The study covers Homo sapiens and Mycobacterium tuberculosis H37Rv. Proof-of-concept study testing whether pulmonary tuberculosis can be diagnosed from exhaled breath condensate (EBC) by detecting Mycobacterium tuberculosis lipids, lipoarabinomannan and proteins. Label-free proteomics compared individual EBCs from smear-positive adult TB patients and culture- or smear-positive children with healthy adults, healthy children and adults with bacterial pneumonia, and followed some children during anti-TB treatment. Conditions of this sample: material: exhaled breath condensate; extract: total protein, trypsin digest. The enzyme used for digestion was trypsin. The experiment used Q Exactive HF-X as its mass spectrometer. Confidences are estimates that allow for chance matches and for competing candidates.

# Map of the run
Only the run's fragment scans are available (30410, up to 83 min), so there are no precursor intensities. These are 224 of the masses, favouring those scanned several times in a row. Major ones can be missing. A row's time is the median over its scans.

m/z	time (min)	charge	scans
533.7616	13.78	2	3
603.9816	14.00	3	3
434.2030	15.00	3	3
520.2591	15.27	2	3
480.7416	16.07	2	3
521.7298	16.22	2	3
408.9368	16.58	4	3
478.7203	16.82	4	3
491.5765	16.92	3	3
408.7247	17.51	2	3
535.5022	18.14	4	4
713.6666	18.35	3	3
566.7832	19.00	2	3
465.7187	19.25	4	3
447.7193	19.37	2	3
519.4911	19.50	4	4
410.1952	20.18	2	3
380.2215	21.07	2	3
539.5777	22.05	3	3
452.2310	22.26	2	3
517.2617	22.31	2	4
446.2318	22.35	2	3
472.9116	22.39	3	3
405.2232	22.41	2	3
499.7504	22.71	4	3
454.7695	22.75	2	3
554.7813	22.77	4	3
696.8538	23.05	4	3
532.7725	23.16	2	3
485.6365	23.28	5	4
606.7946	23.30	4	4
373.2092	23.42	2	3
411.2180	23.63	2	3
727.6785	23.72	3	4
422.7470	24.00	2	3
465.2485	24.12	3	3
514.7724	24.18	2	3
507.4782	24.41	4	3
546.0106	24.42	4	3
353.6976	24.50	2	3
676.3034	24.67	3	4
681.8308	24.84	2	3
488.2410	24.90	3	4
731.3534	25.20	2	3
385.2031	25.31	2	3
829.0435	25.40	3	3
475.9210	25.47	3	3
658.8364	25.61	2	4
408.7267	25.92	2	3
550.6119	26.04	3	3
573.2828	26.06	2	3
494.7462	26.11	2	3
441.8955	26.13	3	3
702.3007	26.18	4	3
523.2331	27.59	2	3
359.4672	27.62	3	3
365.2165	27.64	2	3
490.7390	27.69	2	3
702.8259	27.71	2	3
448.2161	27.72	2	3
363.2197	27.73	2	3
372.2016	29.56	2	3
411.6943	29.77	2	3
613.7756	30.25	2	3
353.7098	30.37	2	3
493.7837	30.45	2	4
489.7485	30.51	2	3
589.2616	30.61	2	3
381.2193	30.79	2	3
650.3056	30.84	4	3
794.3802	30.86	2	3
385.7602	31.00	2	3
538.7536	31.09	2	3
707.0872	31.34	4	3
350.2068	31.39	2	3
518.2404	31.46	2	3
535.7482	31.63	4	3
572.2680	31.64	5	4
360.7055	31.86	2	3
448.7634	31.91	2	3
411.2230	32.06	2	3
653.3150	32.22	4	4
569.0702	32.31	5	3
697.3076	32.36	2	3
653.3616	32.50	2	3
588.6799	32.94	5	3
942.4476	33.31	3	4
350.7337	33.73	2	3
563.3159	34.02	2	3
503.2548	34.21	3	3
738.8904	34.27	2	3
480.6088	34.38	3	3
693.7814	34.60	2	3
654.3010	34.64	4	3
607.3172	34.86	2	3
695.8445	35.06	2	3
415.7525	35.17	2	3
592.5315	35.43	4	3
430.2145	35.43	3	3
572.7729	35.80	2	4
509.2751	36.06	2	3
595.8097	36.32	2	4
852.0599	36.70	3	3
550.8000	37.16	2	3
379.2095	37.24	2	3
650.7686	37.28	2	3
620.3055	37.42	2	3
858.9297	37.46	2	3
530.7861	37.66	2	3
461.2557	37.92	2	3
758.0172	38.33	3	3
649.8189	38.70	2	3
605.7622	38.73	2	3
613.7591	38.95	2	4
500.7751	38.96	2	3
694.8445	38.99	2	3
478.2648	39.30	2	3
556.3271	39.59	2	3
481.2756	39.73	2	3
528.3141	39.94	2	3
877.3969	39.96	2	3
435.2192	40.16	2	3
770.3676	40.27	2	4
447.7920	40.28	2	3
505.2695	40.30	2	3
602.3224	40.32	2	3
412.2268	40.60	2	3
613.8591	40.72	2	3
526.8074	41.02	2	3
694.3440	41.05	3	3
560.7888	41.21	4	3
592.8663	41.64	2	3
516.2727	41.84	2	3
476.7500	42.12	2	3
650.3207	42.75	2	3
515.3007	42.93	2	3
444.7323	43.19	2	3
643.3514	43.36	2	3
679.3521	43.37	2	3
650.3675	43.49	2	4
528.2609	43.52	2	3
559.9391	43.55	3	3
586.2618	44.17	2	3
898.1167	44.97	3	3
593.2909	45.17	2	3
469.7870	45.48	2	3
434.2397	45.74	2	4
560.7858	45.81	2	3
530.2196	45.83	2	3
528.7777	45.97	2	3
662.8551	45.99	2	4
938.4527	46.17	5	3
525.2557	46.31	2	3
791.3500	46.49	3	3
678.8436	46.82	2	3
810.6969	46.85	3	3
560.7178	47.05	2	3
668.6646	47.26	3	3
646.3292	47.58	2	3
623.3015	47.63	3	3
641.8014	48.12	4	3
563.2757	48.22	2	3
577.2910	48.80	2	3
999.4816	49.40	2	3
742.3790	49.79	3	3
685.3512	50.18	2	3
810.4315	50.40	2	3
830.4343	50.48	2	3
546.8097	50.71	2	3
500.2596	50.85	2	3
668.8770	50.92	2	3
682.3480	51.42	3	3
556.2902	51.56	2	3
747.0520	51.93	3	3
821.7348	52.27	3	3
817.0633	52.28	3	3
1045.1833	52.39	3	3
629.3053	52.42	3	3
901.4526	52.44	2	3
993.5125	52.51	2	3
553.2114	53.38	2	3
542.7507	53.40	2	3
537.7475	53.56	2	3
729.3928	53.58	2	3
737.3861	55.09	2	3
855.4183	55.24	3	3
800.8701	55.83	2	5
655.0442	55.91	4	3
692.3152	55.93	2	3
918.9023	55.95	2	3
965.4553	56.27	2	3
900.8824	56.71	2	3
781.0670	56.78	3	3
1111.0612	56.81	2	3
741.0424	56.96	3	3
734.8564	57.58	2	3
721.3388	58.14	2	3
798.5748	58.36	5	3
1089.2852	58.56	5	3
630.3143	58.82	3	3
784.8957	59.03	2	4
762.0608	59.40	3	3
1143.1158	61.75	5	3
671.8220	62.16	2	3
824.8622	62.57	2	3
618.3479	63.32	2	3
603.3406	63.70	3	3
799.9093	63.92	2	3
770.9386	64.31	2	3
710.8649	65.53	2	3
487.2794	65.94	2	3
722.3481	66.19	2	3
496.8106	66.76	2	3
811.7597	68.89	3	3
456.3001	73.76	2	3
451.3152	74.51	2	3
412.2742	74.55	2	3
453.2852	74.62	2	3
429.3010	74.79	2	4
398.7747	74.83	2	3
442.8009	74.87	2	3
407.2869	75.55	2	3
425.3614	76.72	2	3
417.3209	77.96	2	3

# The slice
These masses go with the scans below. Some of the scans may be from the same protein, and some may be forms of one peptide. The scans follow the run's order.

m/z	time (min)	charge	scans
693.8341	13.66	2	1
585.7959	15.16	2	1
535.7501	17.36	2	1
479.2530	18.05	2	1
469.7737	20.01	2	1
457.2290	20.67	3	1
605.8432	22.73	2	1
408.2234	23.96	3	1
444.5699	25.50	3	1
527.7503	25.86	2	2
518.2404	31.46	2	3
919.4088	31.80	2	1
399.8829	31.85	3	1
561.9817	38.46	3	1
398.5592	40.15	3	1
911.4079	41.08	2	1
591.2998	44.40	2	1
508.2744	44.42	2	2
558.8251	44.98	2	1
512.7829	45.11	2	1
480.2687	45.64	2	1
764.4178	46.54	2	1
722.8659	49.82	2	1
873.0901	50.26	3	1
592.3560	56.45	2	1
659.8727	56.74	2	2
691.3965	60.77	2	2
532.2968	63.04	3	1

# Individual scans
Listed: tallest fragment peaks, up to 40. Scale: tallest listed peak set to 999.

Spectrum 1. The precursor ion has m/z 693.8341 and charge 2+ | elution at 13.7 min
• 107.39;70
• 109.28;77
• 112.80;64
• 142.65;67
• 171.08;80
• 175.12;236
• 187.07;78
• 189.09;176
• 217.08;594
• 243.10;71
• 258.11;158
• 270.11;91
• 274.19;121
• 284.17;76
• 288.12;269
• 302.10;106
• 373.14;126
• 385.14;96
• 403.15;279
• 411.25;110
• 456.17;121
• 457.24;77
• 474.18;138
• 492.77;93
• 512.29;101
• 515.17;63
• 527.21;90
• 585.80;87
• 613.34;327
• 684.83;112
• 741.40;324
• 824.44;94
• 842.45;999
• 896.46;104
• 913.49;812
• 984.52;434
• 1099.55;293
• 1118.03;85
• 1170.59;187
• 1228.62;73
Rank 1: TDADAATQTTHVR
Estimated probability: 99%
What each peak is: 175.12 (y1); 187.07 (int. DA); 189.09 (a2); 217.08 (b2); 258.11 (int. ADA); 270.11 (b3-H2O); 274.19 (y2); 288.12 (b3); 302.10 (int. DAD); 373.14 (int. DADA); 385.14 (b4-H2O); 403.15 (b4); 411.25 (y3); 456.17 (b5-H2O); 457.24 (y8++); 474.18 (b5); 492.77 (y9++); 512.29 (y4); 527.21 (b6-H2O); 585.80 (y11++); 613.34 (y5); 684.83 (precursor-H2O++); 741.40 (y6); 824.44 (y7-H2O); 842.45 (y7); 896.46 (y8-NH3); 913.49 (y8); 984.52 (y9); 1099.55 (y10); 1170.59 (y11)

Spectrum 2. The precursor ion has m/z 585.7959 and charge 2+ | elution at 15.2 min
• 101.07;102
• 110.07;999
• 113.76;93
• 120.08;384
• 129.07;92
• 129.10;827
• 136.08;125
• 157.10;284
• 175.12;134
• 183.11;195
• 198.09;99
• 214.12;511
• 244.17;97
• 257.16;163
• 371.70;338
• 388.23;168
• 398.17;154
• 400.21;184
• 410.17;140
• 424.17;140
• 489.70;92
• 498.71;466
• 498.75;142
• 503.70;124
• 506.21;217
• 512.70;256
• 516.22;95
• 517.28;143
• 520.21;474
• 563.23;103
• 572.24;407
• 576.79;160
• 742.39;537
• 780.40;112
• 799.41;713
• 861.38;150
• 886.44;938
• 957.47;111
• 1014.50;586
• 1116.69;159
Rank 1: GVGASGPQEAAAR
Estimated probability: 99%
What each peak is: 101.07 (imm. Q); 129.07 (int. GA); 129.10 (a2); 157.10 (b2); 175.12 (y1); 214.12 (b3); 371.70 (y7++); 388.23 (y4); 400.21 (y8++); 498.75 (y11-H2O++); 517.28 (y5); 576.79 (precursor-H2O++); 742.39 (y7); 799.41 (y8); 886.44 (y9); 957.47 (y10); 1014.50 (y11)

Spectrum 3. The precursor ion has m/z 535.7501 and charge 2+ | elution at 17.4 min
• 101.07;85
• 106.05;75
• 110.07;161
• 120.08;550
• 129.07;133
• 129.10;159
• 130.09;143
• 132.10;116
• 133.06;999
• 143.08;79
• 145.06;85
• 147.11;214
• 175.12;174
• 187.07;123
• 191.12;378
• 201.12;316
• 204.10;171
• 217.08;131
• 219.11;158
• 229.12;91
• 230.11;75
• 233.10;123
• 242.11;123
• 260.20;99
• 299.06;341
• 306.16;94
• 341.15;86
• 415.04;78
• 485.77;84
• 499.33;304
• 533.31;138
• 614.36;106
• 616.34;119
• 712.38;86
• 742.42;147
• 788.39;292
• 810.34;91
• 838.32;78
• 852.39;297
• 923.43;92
Rank 1: FAGDM(ox)STAVR
Estimated probability: 90%
What each peak is: 120.08 (imm. F); 175.12 (y1); 191.12 (a2); 219.11 (b2); 533.31 (y5); 616.34 (y6-CH4SO); 788.39 (y8-CH4SO); 852.39 (y8); 923.43 (y9)

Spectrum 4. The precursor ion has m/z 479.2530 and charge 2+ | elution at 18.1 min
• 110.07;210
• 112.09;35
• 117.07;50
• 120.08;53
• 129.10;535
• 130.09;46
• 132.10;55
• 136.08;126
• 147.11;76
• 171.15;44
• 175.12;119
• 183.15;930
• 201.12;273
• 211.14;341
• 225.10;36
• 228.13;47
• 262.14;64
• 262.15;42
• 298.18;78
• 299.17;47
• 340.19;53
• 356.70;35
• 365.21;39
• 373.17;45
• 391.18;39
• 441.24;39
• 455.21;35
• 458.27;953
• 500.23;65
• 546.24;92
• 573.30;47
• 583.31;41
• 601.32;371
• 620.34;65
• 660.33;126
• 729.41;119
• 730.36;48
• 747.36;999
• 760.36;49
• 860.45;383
Rank 1: no reliable match

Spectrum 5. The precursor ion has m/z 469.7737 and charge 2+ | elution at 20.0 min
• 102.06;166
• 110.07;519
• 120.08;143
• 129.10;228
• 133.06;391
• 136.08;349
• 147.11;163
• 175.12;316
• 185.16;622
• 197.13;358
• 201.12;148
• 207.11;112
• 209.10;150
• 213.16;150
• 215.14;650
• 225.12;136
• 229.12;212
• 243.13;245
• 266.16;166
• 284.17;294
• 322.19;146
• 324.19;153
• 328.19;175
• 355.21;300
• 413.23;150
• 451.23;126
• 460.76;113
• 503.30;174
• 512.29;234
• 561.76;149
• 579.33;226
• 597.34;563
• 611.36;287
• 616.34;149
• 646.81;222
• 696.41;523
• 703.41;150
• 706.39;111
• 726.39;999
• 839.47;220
Rank 1: VLDVVHTR
Estimated probability: 99%
What each peak is: 110.07 (imm. H); 175.12 (y1); 185.16 (a2); 213.16 (b2); 328.19 (b3); 413.23 (y3); 451.23 (int. DVVH); 512.29 (y4); 611.36 (y5); 726.39 (y6); 839.47 (y7)

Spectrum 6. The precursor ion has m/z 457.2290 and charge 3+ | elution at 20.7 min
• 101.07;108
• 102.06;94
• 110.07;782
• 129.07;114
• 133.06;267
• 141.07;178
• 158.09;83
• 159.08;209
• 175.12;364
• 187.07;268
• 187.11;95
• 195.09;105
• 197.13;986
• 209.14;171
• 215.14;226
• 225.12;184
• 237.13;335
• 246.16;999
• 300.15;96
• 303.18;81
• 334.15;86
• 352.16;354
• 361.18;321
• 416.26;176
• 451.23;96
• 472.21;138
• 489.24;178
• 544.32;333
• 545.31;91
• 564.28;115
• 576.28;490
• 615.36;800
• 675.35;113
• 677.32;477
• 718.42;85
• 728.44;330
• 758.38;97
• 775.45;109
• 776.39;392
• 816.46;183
Rank 1: ELDVHVTSQDAR
Estimated probability: 99%
What each peak is: 101.07 (imm. Q); 102.06 (a1); 110.07 (imm. H); 158.09 (y1-NH3); 159.08 (int. DA-CO); 175.12 (y1); 187.07 (int. DA); 209.14 (int. VH-CO); 215.14 (a2); 225.12 (b2-H2O); 237.13 (int. VH); 246.16 (y2); 352.16 (int. DVH); 361.18 (y3); 451.23 (precursor-H2O+++); 472.21 (y4-NH3); 489.24 (y4); 564.28 (y10++); 576.28 (y5); 675.35 (b6-H2O); 677.32 (y6); 758.38 (y7-H2O); 776.39 (y7)

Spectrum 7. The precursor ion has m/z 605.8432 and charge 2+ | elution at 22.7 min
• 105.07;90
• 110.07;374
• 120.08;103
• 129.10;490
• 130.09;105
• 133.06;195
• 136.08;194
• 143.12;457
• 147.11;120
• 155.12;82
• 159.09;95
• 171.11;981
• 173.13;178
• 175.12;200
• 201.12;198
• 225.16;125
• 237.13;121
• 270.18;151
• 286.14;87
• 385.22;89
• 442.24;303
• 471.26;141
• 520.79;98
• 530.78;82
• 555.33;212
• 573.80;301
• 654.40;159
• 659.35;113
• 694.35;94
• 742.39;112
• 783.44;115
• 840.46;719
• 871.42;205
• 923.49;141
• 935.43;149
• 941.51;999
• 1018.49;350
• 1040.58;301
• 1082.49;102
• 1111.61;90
Rank 1: VAVTGEVLGHTK
Estimated probability: 99%
What each peak is: 110.07 (imm. H); 129.10 (y1-H2O); 130.09 (y1-NH3); 143.12 (a2); 147.11 (y1); 171.11 (b2); 173.13 (int. VT-CO); 201.12 (int. VT); 270.18 (b3); 286.14 (int. GEV); 385.22 (y3); 442.24 (y4); 471.26 (y9++); 520.79 (y10++); 555.33 (y5); 654.40 (y6); 783.44 (y7); 840.46 (y8); 923.49 (y9-H2O); 941.51 (y9); 1040.58 (y10); 1111.61 (y11)

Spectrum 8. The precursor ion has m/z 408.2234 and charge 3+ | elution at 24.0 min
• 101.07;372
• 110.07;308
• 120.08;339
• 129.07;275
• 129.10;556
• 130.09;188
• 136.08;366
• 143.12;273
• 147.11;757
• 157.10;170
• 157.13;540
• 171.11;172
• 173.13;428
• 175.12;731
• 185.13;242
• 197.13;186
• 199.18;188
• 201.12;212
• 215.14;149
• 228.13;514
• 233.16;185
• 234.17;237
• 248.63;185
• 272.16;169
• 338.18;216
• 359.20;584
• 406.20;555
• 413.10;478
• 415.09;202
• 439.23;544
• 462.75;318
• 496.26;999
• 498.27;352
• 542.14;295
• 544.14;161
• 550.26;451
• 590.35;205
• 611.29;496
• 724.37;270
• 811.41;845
Rank 1: AGVALSIDHPSR
Estimated probability: 99%
What each peak is: 101.07 (a2); 110.07 (imm. H); 129.07 (b2); 129.10 (int. GV-CO); 143.12 (int. VA-CO); 157.10 (int. GV); 157.13 (int. AL-CO); 171.11 (int. VA); 173.13 (int. LS-CO); 175.12 (y1); 185.13 (int. AL); 201.12 (int. LS); 228.13 (b3); 248.63 (y4++); 272.16 (int. ALS); 359.20 (y3); 406.20 (y7++); 462.75 (y8++); 496.26 (y4); 498.27 (y9++); 611.29 (y5); 724.37 (y6); 811.41 (y7)

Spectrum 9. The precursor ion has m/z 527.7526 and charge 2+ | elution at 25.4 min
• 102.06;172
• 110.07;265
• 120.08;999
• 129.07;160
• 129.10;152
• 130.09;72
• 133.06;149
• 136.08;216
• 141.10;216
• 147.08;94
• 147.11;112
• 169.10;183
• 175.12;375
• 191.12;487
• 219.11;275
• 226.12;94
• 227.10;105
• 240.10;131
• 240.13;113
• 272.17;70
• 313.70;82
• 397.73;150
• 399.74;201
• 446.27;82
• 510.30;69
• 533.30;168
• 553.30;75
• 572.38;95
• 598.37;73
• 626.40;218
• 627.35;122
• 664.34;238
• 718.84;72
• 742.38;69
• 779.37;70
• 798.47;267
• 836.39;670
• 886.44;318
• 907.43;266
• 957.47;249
Against scan 3, this peptide measures about 15.99 Da lighter. Recurring here: scan 3's b2, y1 and y5. Shifted by that mass: scan 3's y8 to 836.39, y9 to 907.43.
Rank 1: FAGDMSTAVR
Estimated probability: 99%
What each peak is: 120.08 (imm. F); 129.07 (int. AG); 175.12 (y1); 191.12 (a2); 219.11 (b2); 446.27 (y4); 533.30 (y5); 664.34 (y6); 779.37 (y7); 836.39 (y8); 907.43 (y9)

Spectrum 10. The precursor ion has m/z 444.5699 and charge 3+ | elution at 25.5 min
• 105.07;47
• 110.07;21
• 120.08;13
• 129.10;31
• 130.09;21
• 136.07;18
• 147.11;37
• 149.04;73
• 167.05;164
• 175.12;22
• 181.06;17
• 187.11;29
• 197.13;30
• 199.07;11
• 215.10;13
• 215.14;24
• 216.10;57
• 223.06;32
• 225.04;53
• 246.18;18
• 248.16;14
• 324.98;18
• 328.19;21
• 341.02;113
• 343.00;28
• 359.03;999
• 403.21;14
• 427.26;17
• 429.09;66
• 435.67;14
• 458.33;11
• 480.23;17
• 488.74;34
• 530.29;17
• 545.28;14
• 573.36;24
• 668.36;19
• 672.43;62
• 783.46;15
Rank 1: ELIGNHGSYLTK
Estimated probability: 90%
What each peak is: 110.07 (imm. H); 129.10 (y1-H2O); 130.09 (y1-NH3); 136.07 (imm. Y); 147.11 (y1); 215.14 (a2); 248.16 (y2); 403.21 (y7++); 480.23 (y9-NH3++); 488.74 (y9++); 545.28 (y10++); 668.36 (y6)

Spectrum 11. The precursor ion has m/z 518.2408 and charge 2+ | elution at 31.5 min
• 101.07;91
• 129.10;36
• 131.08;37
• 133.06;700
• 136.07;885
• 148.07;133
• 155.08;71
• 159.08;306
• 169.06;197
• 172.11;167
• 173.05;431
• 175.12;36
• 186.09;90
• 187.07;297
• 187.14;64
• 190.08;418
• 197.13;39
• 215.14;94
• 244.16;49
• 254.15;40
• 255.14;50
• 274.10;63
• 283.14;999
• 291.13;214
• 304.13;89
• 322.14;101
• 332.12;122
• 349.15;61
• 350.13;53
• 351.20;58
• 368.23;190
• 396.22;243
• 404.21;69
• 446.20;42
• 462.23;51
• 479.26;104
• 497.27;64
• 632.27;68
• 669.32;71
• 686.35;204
Rank 1: unidentified

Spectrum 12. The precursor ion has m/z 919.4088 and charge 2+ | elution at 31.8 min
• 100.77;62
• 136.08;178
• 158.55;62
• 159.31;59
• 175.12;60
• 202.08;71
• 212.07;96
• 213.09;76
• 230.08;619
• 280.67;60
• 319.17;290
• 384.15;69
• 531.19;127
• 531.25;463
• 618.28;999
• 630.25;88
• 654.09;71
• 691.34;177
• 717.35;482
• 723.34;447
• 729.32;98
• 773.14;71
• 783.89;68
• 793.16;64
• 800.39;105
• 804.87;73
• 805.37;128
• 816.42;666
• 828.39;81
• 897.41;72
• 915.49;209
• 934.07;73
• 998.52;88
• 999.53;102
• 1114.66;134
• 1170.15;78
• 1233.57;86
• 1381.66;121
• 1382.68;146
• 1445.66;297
Rank 1: DNYPDGNM(ox)VVVSPDSGR
Estimated probability: 99%
What each peak is: 136.08 (imm. Y); 175.12 (y1); 202.08 (a2); 212.07 (b2-H2O); 213.09 (int. PD); 230.08 (b2); 319.17 (y3); 384.15 (int. PDGN); 531.19 (int. PDGNM(ox)); 531.25 (y5); 618.28 (y6); 630.25 (int. PDGNM(ox)V); 691.34 (y14-CH4SO++); 717.35 (y7); 723.34 (y14++); 804.87 (y15++); 805.37 (y15++ 13C); 816.42 (y8); 915.49 (y9); 998.52 (y10-CH4SO); 999.53 (y10-CH4SO 13C); 1381.66 (y14-CH4SO); 1445.66 (y14)

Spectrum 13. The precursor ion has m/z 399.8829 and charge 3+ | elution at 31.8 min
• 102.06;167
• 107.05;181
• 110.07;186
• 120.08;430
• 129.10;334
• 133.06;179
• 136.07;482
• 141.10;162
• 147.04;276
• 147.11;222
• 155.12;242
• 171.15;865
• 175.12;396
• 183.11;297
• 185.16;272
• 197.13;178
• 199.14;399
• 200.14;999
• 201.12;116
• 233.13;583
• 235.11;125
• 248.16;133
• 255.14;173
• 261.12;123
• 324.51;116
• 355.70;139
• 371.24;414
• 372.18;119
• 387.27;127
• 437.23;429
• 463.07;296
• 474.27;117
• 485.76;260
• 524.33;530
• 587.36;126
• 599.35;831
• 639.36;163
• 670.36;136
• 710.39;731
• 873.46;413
Rank 1: NLPYADHLVR
Estimated probability: 99%
What each peak is: 110.07 (imm. H); 136.07 (imm. Y); 175.12 (y1); 200.14 (a2); 355.70 (y6++); 387.27 (y3); 437.23 (y7++); 485.76 (y8++); 524.33 (y4); 639.36 (y5); 710.39 (y6); 873.46 (y7)

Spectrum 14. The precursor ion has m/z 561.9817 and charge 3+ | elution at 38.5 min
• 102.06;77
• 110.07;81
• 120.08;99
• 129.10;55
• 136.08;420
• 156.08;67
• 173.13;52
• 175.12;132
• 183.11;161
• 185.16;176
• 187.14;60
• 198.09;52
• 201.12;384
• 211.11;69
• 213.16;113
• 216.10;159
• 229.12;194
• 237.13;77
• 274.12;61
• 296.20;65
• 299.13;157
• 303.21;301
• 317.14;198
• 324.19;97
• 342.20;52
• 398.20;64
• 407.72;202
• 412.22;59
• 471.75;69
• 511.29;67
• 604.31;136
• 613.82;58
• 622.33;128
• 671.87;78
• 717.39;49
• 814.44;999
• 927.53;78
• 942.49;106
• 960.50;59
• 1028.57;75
Rank 1: EVIVTNTLPIGEDKR
Estimated probability: 99%
What each peak is: 102.06 (a1); 175.12 (y1); 185.16 (int. VI-CO); 198.09 (int. TN-H2O); 201.12 (a2); 211.11 (b2-H2O); 213.16 (int. VI); 216.10 (int. TN); 229.12 (b2); 299.13 (int. TNT-H2O); 303.21 (y2); 317.14 (int. TNT); 324.19 (b3-H2O); 342.20 (b3); 407.72 (y7++); 604.31 (y5); 613.82 (y11-NH3++); 622.33 (y11++); 671.87 (y12++); 717.39 (y6); 814.44 (y7); 927.53 (y8); 1028.57 (y9)

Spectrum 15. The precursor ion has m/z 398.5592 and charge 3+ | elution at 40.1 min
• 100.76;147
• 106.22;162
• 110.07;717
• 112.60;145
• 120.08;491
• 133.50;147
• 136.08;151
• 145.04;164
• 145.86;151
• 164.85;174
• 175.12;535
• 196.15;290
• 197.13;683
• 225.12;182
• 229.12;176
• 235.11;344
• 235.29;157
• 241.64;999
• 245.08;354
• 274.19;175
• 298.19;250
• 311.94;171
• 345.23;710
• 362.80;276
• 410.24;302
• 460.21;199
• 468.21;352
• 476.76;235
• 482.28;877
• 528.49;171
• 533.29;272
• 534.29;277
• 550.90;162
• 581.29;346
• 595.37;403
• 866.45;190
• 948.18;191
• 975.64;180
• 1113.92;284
Rank 1: QLDELLHAVR
Estimated probability: 99%
What each peak is: 110.07 (imm. H); 175.12 (y1); 225.12 (b2-NH3); 229.12 (int. LD); 241.64 (y4++); 245.08 (int. DE); 274.19 (y2); 298.19 (y5++); 345.23 (y3); 410.24 (y7-H2O++); 468.21 (b4-H2O); 476.76 (y8++); 482.28 (y4); 581.29 (b5-H2O); 595.37 (y5)

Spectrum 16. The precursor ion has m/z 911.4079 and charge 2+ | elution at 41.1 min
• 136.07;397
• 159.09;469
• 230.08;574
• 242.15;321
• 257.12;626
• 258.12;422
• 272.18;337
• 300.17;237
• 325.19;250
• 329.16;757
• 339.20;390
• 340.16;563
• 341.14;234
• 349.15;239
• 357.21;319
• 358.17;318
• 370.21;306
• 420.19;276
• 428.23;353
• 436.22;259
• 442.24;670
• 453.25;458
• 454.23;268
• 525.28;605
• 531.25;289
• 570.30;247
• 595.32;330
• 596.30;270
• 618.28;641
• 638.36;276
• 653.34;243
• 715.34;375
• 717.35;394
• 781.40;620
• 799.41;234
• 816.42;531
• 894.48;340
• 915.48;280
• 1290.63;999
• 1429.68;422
Compared with scan 12, the neutral mass is about 16.00 Da lighter. The peaks in common include scan 12's b2, y5, y6, y7, y8 and y9. Moved by the same mass, divided by the ion's charge: that scan's y14 to 1429.68, y14++ to 715.34.
Rank 1: DNYPDGNMVVVSPDSGR
Estimated probability: 90%
What each peak is: 136.07 (imm. Y); 230.08 (b2); 531.25 (y5); 618.28 (y6); 715.34 (y14++); 717.35 (y7); 816.42 (y8); 915.48 (y9); 1429.68 (y14)

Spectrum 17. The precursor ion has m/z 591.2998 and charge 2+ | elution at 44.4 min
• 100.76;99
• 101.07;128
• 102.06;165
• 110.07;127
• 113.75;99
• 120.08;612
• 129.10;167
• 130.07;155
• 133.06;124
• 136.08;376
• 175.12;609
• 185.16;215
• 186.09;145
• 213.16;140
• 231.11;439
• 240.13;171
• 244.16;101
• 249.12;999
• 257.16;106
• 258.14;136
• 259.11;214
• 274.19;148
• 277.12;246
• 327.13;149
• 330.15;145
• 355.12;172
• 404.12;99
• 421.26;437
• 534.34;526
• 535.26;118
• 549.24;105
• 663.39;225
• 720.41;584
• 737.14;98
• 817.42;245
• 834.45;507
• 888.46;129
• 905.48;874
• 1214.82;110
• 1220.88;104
Rank 1: EFANGEIFVR
Estimated probability: 99%
What each peak is: 102.06 (a1); 120.08 (imm. F); 175.12 (y1); 186.09 (int. AN); 249.12 (a2); 257.16 (y2-NH3); 259.11 (b2-H2O); 274.19 (y2); 277.12 (b2); 330.15 (b3-H2O); 421.26 (y3); 534.34 (y4); 663.39 (y5); 720.41 (y6); 817.42 (y7-NH3); 834.45 (y7); 888.46 (y8-NH3); 905.48 (y8)

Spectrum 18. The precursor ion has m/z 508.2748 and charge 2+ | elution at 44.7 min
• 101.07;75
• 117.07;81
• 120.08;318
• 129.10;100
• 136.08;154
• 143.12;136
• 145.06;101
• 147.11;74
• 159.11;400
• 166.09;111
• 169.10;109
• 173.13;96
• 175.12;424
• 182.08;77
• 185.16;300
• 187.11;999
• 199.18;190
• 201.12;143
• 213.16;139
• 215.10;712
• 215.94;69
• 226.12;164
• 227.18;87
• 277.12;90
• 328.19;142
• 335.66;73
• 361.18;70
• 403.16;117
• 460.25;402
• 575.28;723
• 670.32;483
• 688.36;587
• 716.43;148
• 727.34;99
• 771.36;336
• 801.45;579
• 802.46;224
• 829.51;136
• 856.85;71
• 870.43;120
Rank 1: DVLLDVADR
Estimated probability: 99%
What each peak is: 175.12 (y1); 185.16 (int. VL-CO); 187.11 (a2); 199.18 (int. LL-CO); 213.16 (int. VL); 215.10 (b2); 227.18 (int. LL); 328.19 (b3); 361.18 (y3); 460.25 (y4); 575.28 (y5); 688.36 (y6); 801.45 (y7)

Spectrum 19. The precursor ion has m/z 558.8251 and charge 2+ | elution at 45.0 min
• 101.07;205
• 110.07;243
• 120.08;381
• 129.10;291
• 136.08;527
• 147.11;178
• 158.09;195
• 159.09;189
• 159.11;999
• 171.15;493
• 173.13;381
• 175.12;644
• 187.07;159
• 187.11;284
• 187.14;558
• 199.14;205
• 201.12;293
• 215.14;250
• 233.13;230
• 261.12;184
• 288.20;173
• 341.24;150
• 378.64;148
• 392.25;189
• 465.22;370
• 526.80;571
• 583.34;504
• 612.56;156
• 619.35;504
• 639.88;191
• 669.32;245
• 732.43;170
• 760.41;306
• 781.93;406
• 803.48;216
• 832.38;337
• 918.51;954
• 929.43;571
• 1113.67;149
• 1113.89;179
Rank 1: VVDALYAPLR
Estimated probability: 99%
What each peak is: 136.08 (imm. Y); 158.09 (y1-NH3); 171.15 (a2); 175.12 (y1); 199.14 (b2); 288.20 (y2); 619.35 (y5); 732.43 (y6); 803.48 (y7); 918.51 (y8)

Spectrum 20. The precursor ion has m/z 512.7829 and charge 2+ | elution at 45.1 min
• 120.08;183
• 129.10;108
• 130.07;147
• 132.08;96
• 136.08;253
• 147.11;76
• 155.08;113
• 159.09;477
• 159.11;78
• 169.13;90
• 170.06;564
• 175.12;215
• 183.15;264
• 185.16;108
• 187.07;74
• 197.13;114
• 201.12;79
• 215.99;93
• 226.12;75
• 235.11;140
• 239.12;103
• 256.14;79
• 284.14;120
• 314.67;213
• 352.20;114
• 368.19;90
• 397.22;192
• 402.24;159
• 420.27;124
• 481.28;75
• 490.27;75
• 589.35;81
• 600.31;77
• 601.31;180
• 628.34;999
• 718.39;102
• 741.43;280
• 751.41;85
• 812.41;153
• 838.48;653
Rank 1: WPLPEAGVR
Estimated probability: 99%
What each peak is: 159.09 (imm. W); 175.12 (y1); 256.14 (a2); 284.14 (b2); 314.67 (y6++); 397.22 (b3); 402.24 (y4); 628.34 (y6); 741.43 (y7); 838.48 (y8)

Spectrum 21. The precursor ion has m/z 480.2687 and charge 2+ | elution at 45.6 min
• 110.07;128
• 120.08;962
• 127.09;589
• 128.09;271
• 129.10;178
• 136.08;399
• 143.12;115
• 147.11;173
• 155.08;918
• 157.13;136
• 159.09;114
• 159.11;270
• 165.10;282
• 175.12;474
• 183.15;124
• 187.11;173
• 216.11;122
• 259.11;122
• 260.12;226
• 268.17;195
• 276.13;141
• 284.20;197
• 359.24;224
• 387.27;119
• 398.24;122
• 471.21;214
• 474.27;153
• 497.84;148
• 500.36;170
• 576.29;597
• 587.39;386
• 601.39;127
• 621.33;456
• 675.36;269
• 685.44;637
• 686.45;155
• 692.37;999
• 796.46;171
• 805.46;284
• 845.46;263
Rank 1: GPIAFDALR
Estimated probability: 99%
What each peak is: 120.08 (imm. F); 127.09 (a2); 155.08 (b2); 175.12 (y1); 268.17 (b3); 359.24 (y3); 474.27 (y4); 621.33 (y5); 692.37 (y6); 805.46 (y7)

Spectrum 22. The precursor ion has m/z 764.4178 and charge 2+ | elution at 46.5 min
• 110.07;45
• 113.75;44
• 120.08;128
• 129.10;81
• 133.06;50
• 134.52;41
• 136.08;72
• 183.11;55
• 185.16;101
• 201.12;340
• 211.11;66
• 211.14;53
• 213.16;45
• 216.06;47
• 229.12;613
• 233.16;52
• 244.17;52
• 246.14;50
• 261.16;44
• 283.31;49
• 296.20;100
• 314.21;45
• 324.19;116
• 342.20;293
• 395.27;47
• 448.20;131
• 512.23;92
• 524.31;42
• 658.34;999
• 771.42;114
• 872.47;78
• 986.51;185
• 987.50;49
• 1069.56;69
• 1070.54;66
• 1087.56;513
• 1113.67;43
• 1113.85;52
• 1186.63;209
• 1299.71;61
Relative to scan 14, the neutral mass is about 156.10 Da lighter. Recurring here: scan 14's b2 and b3. Shifted by that mass: scan 14's y5 to 448.20 (y4 here), y7 to 658.34 (y6 here), y8 to 771.42 (y7 here), y9 to 872.47 (y8 here).
Rank 1: EVIVTNTLPIGEDK
Estimated probability: 99%
What each peak is: 129.10 (y1-H2O); 185.16 (int. VI-CO); 201.12 (a2); 211.11 (b2-H2O); 211.14 (int. LP); 213.16 (int. VI); 229.12 (b2); 314.21 (a3); 324.19 (b3-H2O); 342.20 (b3); 448.20 (y4); 512.23 (int. PIGED); 524.31 (b5-H2O); 658.34 (y6); 771.42 (y7); 872.47 (y8); 986.51 (y9); 1069.56 (y10-H2O); 1070.54 (y10-NH3); 1087.56 (y10); 1186.63 (y11); 1299.71 (y12)

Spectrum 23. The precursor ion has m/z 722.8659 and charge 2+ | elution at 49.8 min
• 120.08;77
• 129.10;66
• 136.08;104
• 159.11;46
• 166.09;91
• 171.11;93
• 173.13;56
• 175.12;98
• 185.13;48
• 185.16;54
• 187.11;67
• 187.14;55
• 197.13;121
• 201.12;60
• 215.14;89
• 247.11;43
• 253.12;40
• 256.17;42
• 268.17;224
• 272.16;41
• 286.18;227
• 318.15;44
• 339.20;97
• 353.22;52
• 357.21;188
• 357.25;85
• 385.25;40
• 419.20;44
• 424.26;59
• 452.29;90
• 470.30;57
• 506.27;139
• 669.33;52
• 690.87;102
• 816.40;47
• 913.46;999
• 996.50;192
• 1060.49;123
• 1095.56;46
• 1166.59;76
Rank 1: ITAVM(ox)PFYPYAR
Estimated probability: 99%
What each peak is: 120.08 (imm. F); 136.08 (imm. Y); 171.11 (int. AV); 175.12 (y1); 187.14 (a2); 197.13 (b2-H2O); 215.14 (b2); 247.11 (int. VM(ox)); 268.17 (b3-H2O); 272.16 (int. TAV); 286.18 (b3); 318.15 (int. AVM(ox)); 357.25 (a4); 385.25 (b4); 419.20 (int. TAVM(ox)); 506.27 (y4); 669.33 (y5); 690.87 (precursor-CH4SO++); 816.40 (y6); 913.46 (y7); 996.50 (y8-CH4SO); 1060.49 (y8); 1095.56 (y9-CH4SO); 1166.59 (y10-CH4SO)

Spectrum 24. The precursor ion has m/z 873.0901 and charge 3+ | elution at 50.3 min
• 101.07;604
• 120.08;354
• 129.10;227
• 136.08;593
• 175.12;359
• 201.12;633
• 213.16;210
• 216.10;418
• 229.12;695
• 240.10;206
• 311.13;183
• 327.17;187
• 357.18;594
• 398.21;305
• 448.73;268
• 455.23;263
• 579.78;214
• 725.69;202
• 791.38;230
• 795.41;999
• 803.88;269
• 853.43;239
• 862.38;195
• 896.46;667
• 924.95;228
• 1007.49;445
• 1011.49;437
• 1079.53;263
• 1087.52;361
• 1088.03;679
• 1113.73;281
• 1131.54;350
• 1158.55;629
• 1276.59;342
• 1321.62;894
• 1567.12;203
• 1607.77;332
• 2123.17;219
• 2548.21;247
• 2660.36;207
Rank 1: VEQSPTQQLDAVYFDTPSHDLAR
Estimated probability: 90%
What each peak is: 101.07 (imm. Q); 120.08 (imm. F); 136.08 (imm. Y); 175.12 (y1); 201.12 (a2); 216.10 (int. QS); 229.12 (b2); 327.17 (int. PTQ); 357.18 (b3); 398.21 (y7++); 448.73 (y8++); 455.23 (int. PTQQ); 579.78 (y10++); 795.41 (y7); 803.88 (y14++); 896.46 (y8); 1011.49 (y9); 1087.52 (y19++); 1088.03 (y19++ 13C); 1158.55 (y10); 1321.62 (y11)

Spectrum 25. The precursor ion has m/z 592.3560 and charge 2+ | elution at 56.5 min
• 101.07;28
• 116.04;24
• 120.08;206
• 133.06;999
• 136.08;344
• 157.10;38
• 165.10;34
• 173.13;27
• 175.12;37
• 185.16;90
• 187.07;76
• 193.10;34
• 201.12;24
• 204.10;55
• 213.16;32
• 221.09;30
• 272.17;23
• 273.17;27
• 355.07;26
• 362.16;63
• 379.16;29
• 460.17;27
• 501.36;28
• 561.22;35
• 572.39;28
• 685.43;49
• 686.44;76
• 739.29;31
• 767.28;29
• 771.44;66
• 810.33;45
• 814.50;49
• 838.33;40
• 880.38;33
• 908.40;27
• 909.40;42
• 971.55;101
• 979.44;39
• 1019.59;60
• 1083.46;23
Rank 1: LVTVSELLGPR
Estimated probability: 90%
What each peak is: 175.12 (y1); 185.16 (a2); 213.16 (b2); 272.17 (y2); 771.44 (y7); 971.55 (y9)

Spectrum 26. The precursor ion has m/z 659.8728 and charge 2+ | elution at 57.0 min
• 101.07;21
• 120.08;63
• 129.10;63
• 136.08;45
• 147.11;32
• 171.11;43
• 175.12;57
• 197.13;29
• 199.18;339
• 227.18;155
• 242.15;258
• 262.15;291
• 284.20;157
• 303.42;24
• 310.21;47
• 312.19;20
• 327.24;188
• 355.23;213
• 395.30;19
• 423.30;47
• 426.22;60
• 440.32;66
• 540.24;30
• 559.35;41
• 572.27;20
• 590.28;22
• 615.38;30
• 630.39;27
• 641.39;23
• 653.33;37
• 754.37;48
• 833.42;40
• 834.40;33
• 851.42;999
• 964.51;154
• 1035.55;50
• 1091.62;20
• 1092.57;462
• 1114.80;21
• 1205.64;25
Rank 1: LLGALPTLYDSR
Estimated probability: 99%
What each peak is: 136.08 (imm. Y); 171.11 (int. LG); 175.12 (y1); 199.18 (a2); 227.18 (b2); 242.15 (int. LGA); 262.15 (y2); 284.20 (b3); 312.19 (int. LPT); 327.24 (a4); 355.23 (b4); 426.22 (y7++); 540.24 (y4); 590.28 (int. PTLYD); 653.33 (y5); 754.37 (y6); 833.42 (y7-H2O); 834.40 (y7-NH3); 851.42 (y7); 964.51 (y8); 1035.55 (y9); 1092.57 (y10); 1205.64 (y11)

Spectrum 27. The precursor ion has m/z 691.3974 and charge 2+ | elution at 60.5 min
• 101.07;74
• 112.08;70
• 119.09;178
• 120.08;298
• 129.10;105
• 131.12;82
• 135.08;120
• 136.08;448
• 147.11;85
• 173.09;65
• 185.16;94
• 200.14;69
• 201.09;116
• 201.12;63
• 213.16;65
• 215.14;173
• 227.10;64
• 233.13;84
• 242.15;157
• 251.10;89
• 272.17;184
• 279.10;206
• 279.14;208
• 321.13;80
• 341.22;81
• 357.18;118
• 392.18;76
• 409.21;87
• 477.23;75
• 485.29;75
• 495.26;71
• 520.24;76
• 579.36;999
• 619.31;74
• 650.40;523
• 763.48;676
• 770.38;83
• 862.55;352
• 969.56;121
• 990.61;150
Rank 1: YDLQVLAPPIPR
Estimated probability: 99%
What each peak is: 101.07 (imm. Q); 136.08 (imm. Y); 185.16 (int. VL-CO); 213.16 (int. VL); 242.15 (int. LQ); 251.10 (a2); 272.17 (y2); 279.10 (b2); 341.22 (int. LQV); 357.18 (int. DLQ); 392.18 (b3); 520.24 (b4); 579.36 (y5); 619.31 (b5); 650.40 (y6); 763.48 (y7); 862.55 (y8); 990.61 (y9)

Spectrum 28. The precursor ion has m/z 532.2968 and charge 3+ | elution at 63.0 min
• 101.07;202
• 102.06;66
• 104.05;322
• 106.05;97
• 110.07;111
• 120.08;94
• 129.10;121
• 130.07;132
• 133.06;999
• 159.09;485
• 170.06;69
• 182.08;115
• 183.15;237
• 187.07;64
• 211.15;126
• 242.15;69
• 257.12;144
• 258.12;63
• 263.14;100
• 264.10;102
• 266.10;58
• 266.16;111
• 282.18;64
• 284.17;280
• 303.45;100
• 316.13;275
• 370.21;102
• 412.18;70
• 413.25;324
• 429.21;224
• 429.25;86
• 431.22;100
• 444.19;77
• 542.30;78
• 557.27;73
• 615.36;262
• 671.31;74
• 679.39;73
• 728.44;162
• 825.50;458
Rank 1: WADALGGVPLAFIHK
Estimated probability: 99%
What each peak is: 110.07 (imm. H); 120.08 (imm. F); 129.10 (y1-H2O); 159.09 (imm. W); 242.15 (int. ALG); 258.12 (b2); 266.16 (y2-H2O); 282.18 (int. PLA); 284.17 (y2); 413.25 (y7++); 429.25 (int. PLAF); 444.19 (b4); 557.27 (b5); 615.36 (y5); 671.31 (b7); 679.39 (int. PLAFIH); 728.44 (y6); 825.50 (y7)

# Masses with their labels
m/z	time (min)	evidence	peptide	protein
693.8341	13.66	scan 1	TDADAATQTTHVR	Conserved protein (O69699)
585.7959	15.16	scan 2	GVGASGPQEAAAR	Conserved protein (O69699)
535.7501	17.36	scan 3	FAGDM(ox)STAVR	Conserved protein (O69699)
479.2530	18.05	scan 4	no label	-
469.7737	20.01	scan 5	VLDVVHTR	mviN
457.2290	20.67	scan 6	ELDVHVTSQDAR	prs
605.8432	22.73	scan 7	VAVTGEVLGHTK	rplU
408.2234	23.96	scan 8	AGVALSIDHPSR	mviN
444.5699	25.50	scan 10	ELIGNHGSYLTK	Conserved protein (O69699)
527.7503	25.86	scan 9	FAGDMSTAVR	Conserved protein (O69699)
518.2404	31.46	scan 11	no label	-
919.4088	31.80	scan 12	DNYPDGNM(ox)VVVSPDSGR	prs
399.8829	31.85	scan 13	NLPYADHLVR	Conserved protein (I6YB49)
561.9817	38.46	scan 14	EVIVTNTLPIGEDKR	prs
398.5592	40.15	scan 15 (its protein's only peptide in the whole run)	QLDELLHAVR	alr (rests on one peptide)
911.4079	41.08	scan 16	DNYPDGNMVVVSPDSGR	prs
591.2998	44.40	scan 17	EFANGEIFVR	prs
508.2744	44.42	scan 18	DVLLDVADR	Possible SOJ/para-related protein (O05853)
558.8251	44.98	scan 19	VVDALYAPLR	Conserved protein (I6YB49)
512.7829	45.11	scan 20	WPLPEAGVR	mviN
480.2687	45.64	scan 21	GPIAFDALR	mviN
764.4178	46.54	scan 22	EVIVTNTLPIGEDK	prs
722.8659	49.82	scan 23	ITAVM(ox)PFYPYAR	prs
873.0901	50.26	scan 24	VEQSPTQQLDAVYFDTPSHDLAR	MT2285 (or a close relative)
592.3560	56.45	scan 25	LVTVSELLGPR	Possible glycosyl hydrolase (O53444)
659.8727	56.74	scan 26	LLGALPTLYDSR	Possible SOJ/para-related protein (O05853)
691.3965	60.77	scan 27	YDLQVLAPPIPR	Possible SOJ/para-related protein (O05853)
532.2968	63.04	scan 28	WADALGGVPLAFIHK	prs

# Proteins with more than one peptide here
- Scans 1, 2, 3, 9 and 10: 4 peptides of Conserved protein (Rv3732, O69699). These scans cover residues 119-131, 242-264 and 270-281 of its 352 residues.
- Scans 5, 8, 20 and 21: 4 peptides of Probable peptidoglycan biosynthesis protein MviN (mviN, P9WJK3). These scans cover residues 676-684, 773-780, 825-836 and 877-885 of its 1184 residues.
- Scans 6, 12, 14, 16, 17, 22, 23 and 28: 7 peptides of Ribose-phosphate pyrophosphokinase (prs, P9WKE3). These scans cover residues 30-51, 93-104, 165-181, 188-202 and 278-292 of its 326 residues.
- Scans 13 and 19: 2 peptides of Conserved protein (Rv3091, I6YB49). These scans cover residues 118-127 and 466-475 of its 563 residues.
- Scans 18, 26 and 27: 3 peptides of Possible SOJ/para-related protein (Rv3213c, O05853). These scans cover residues 179-190 and 196-216 of its 266 residues.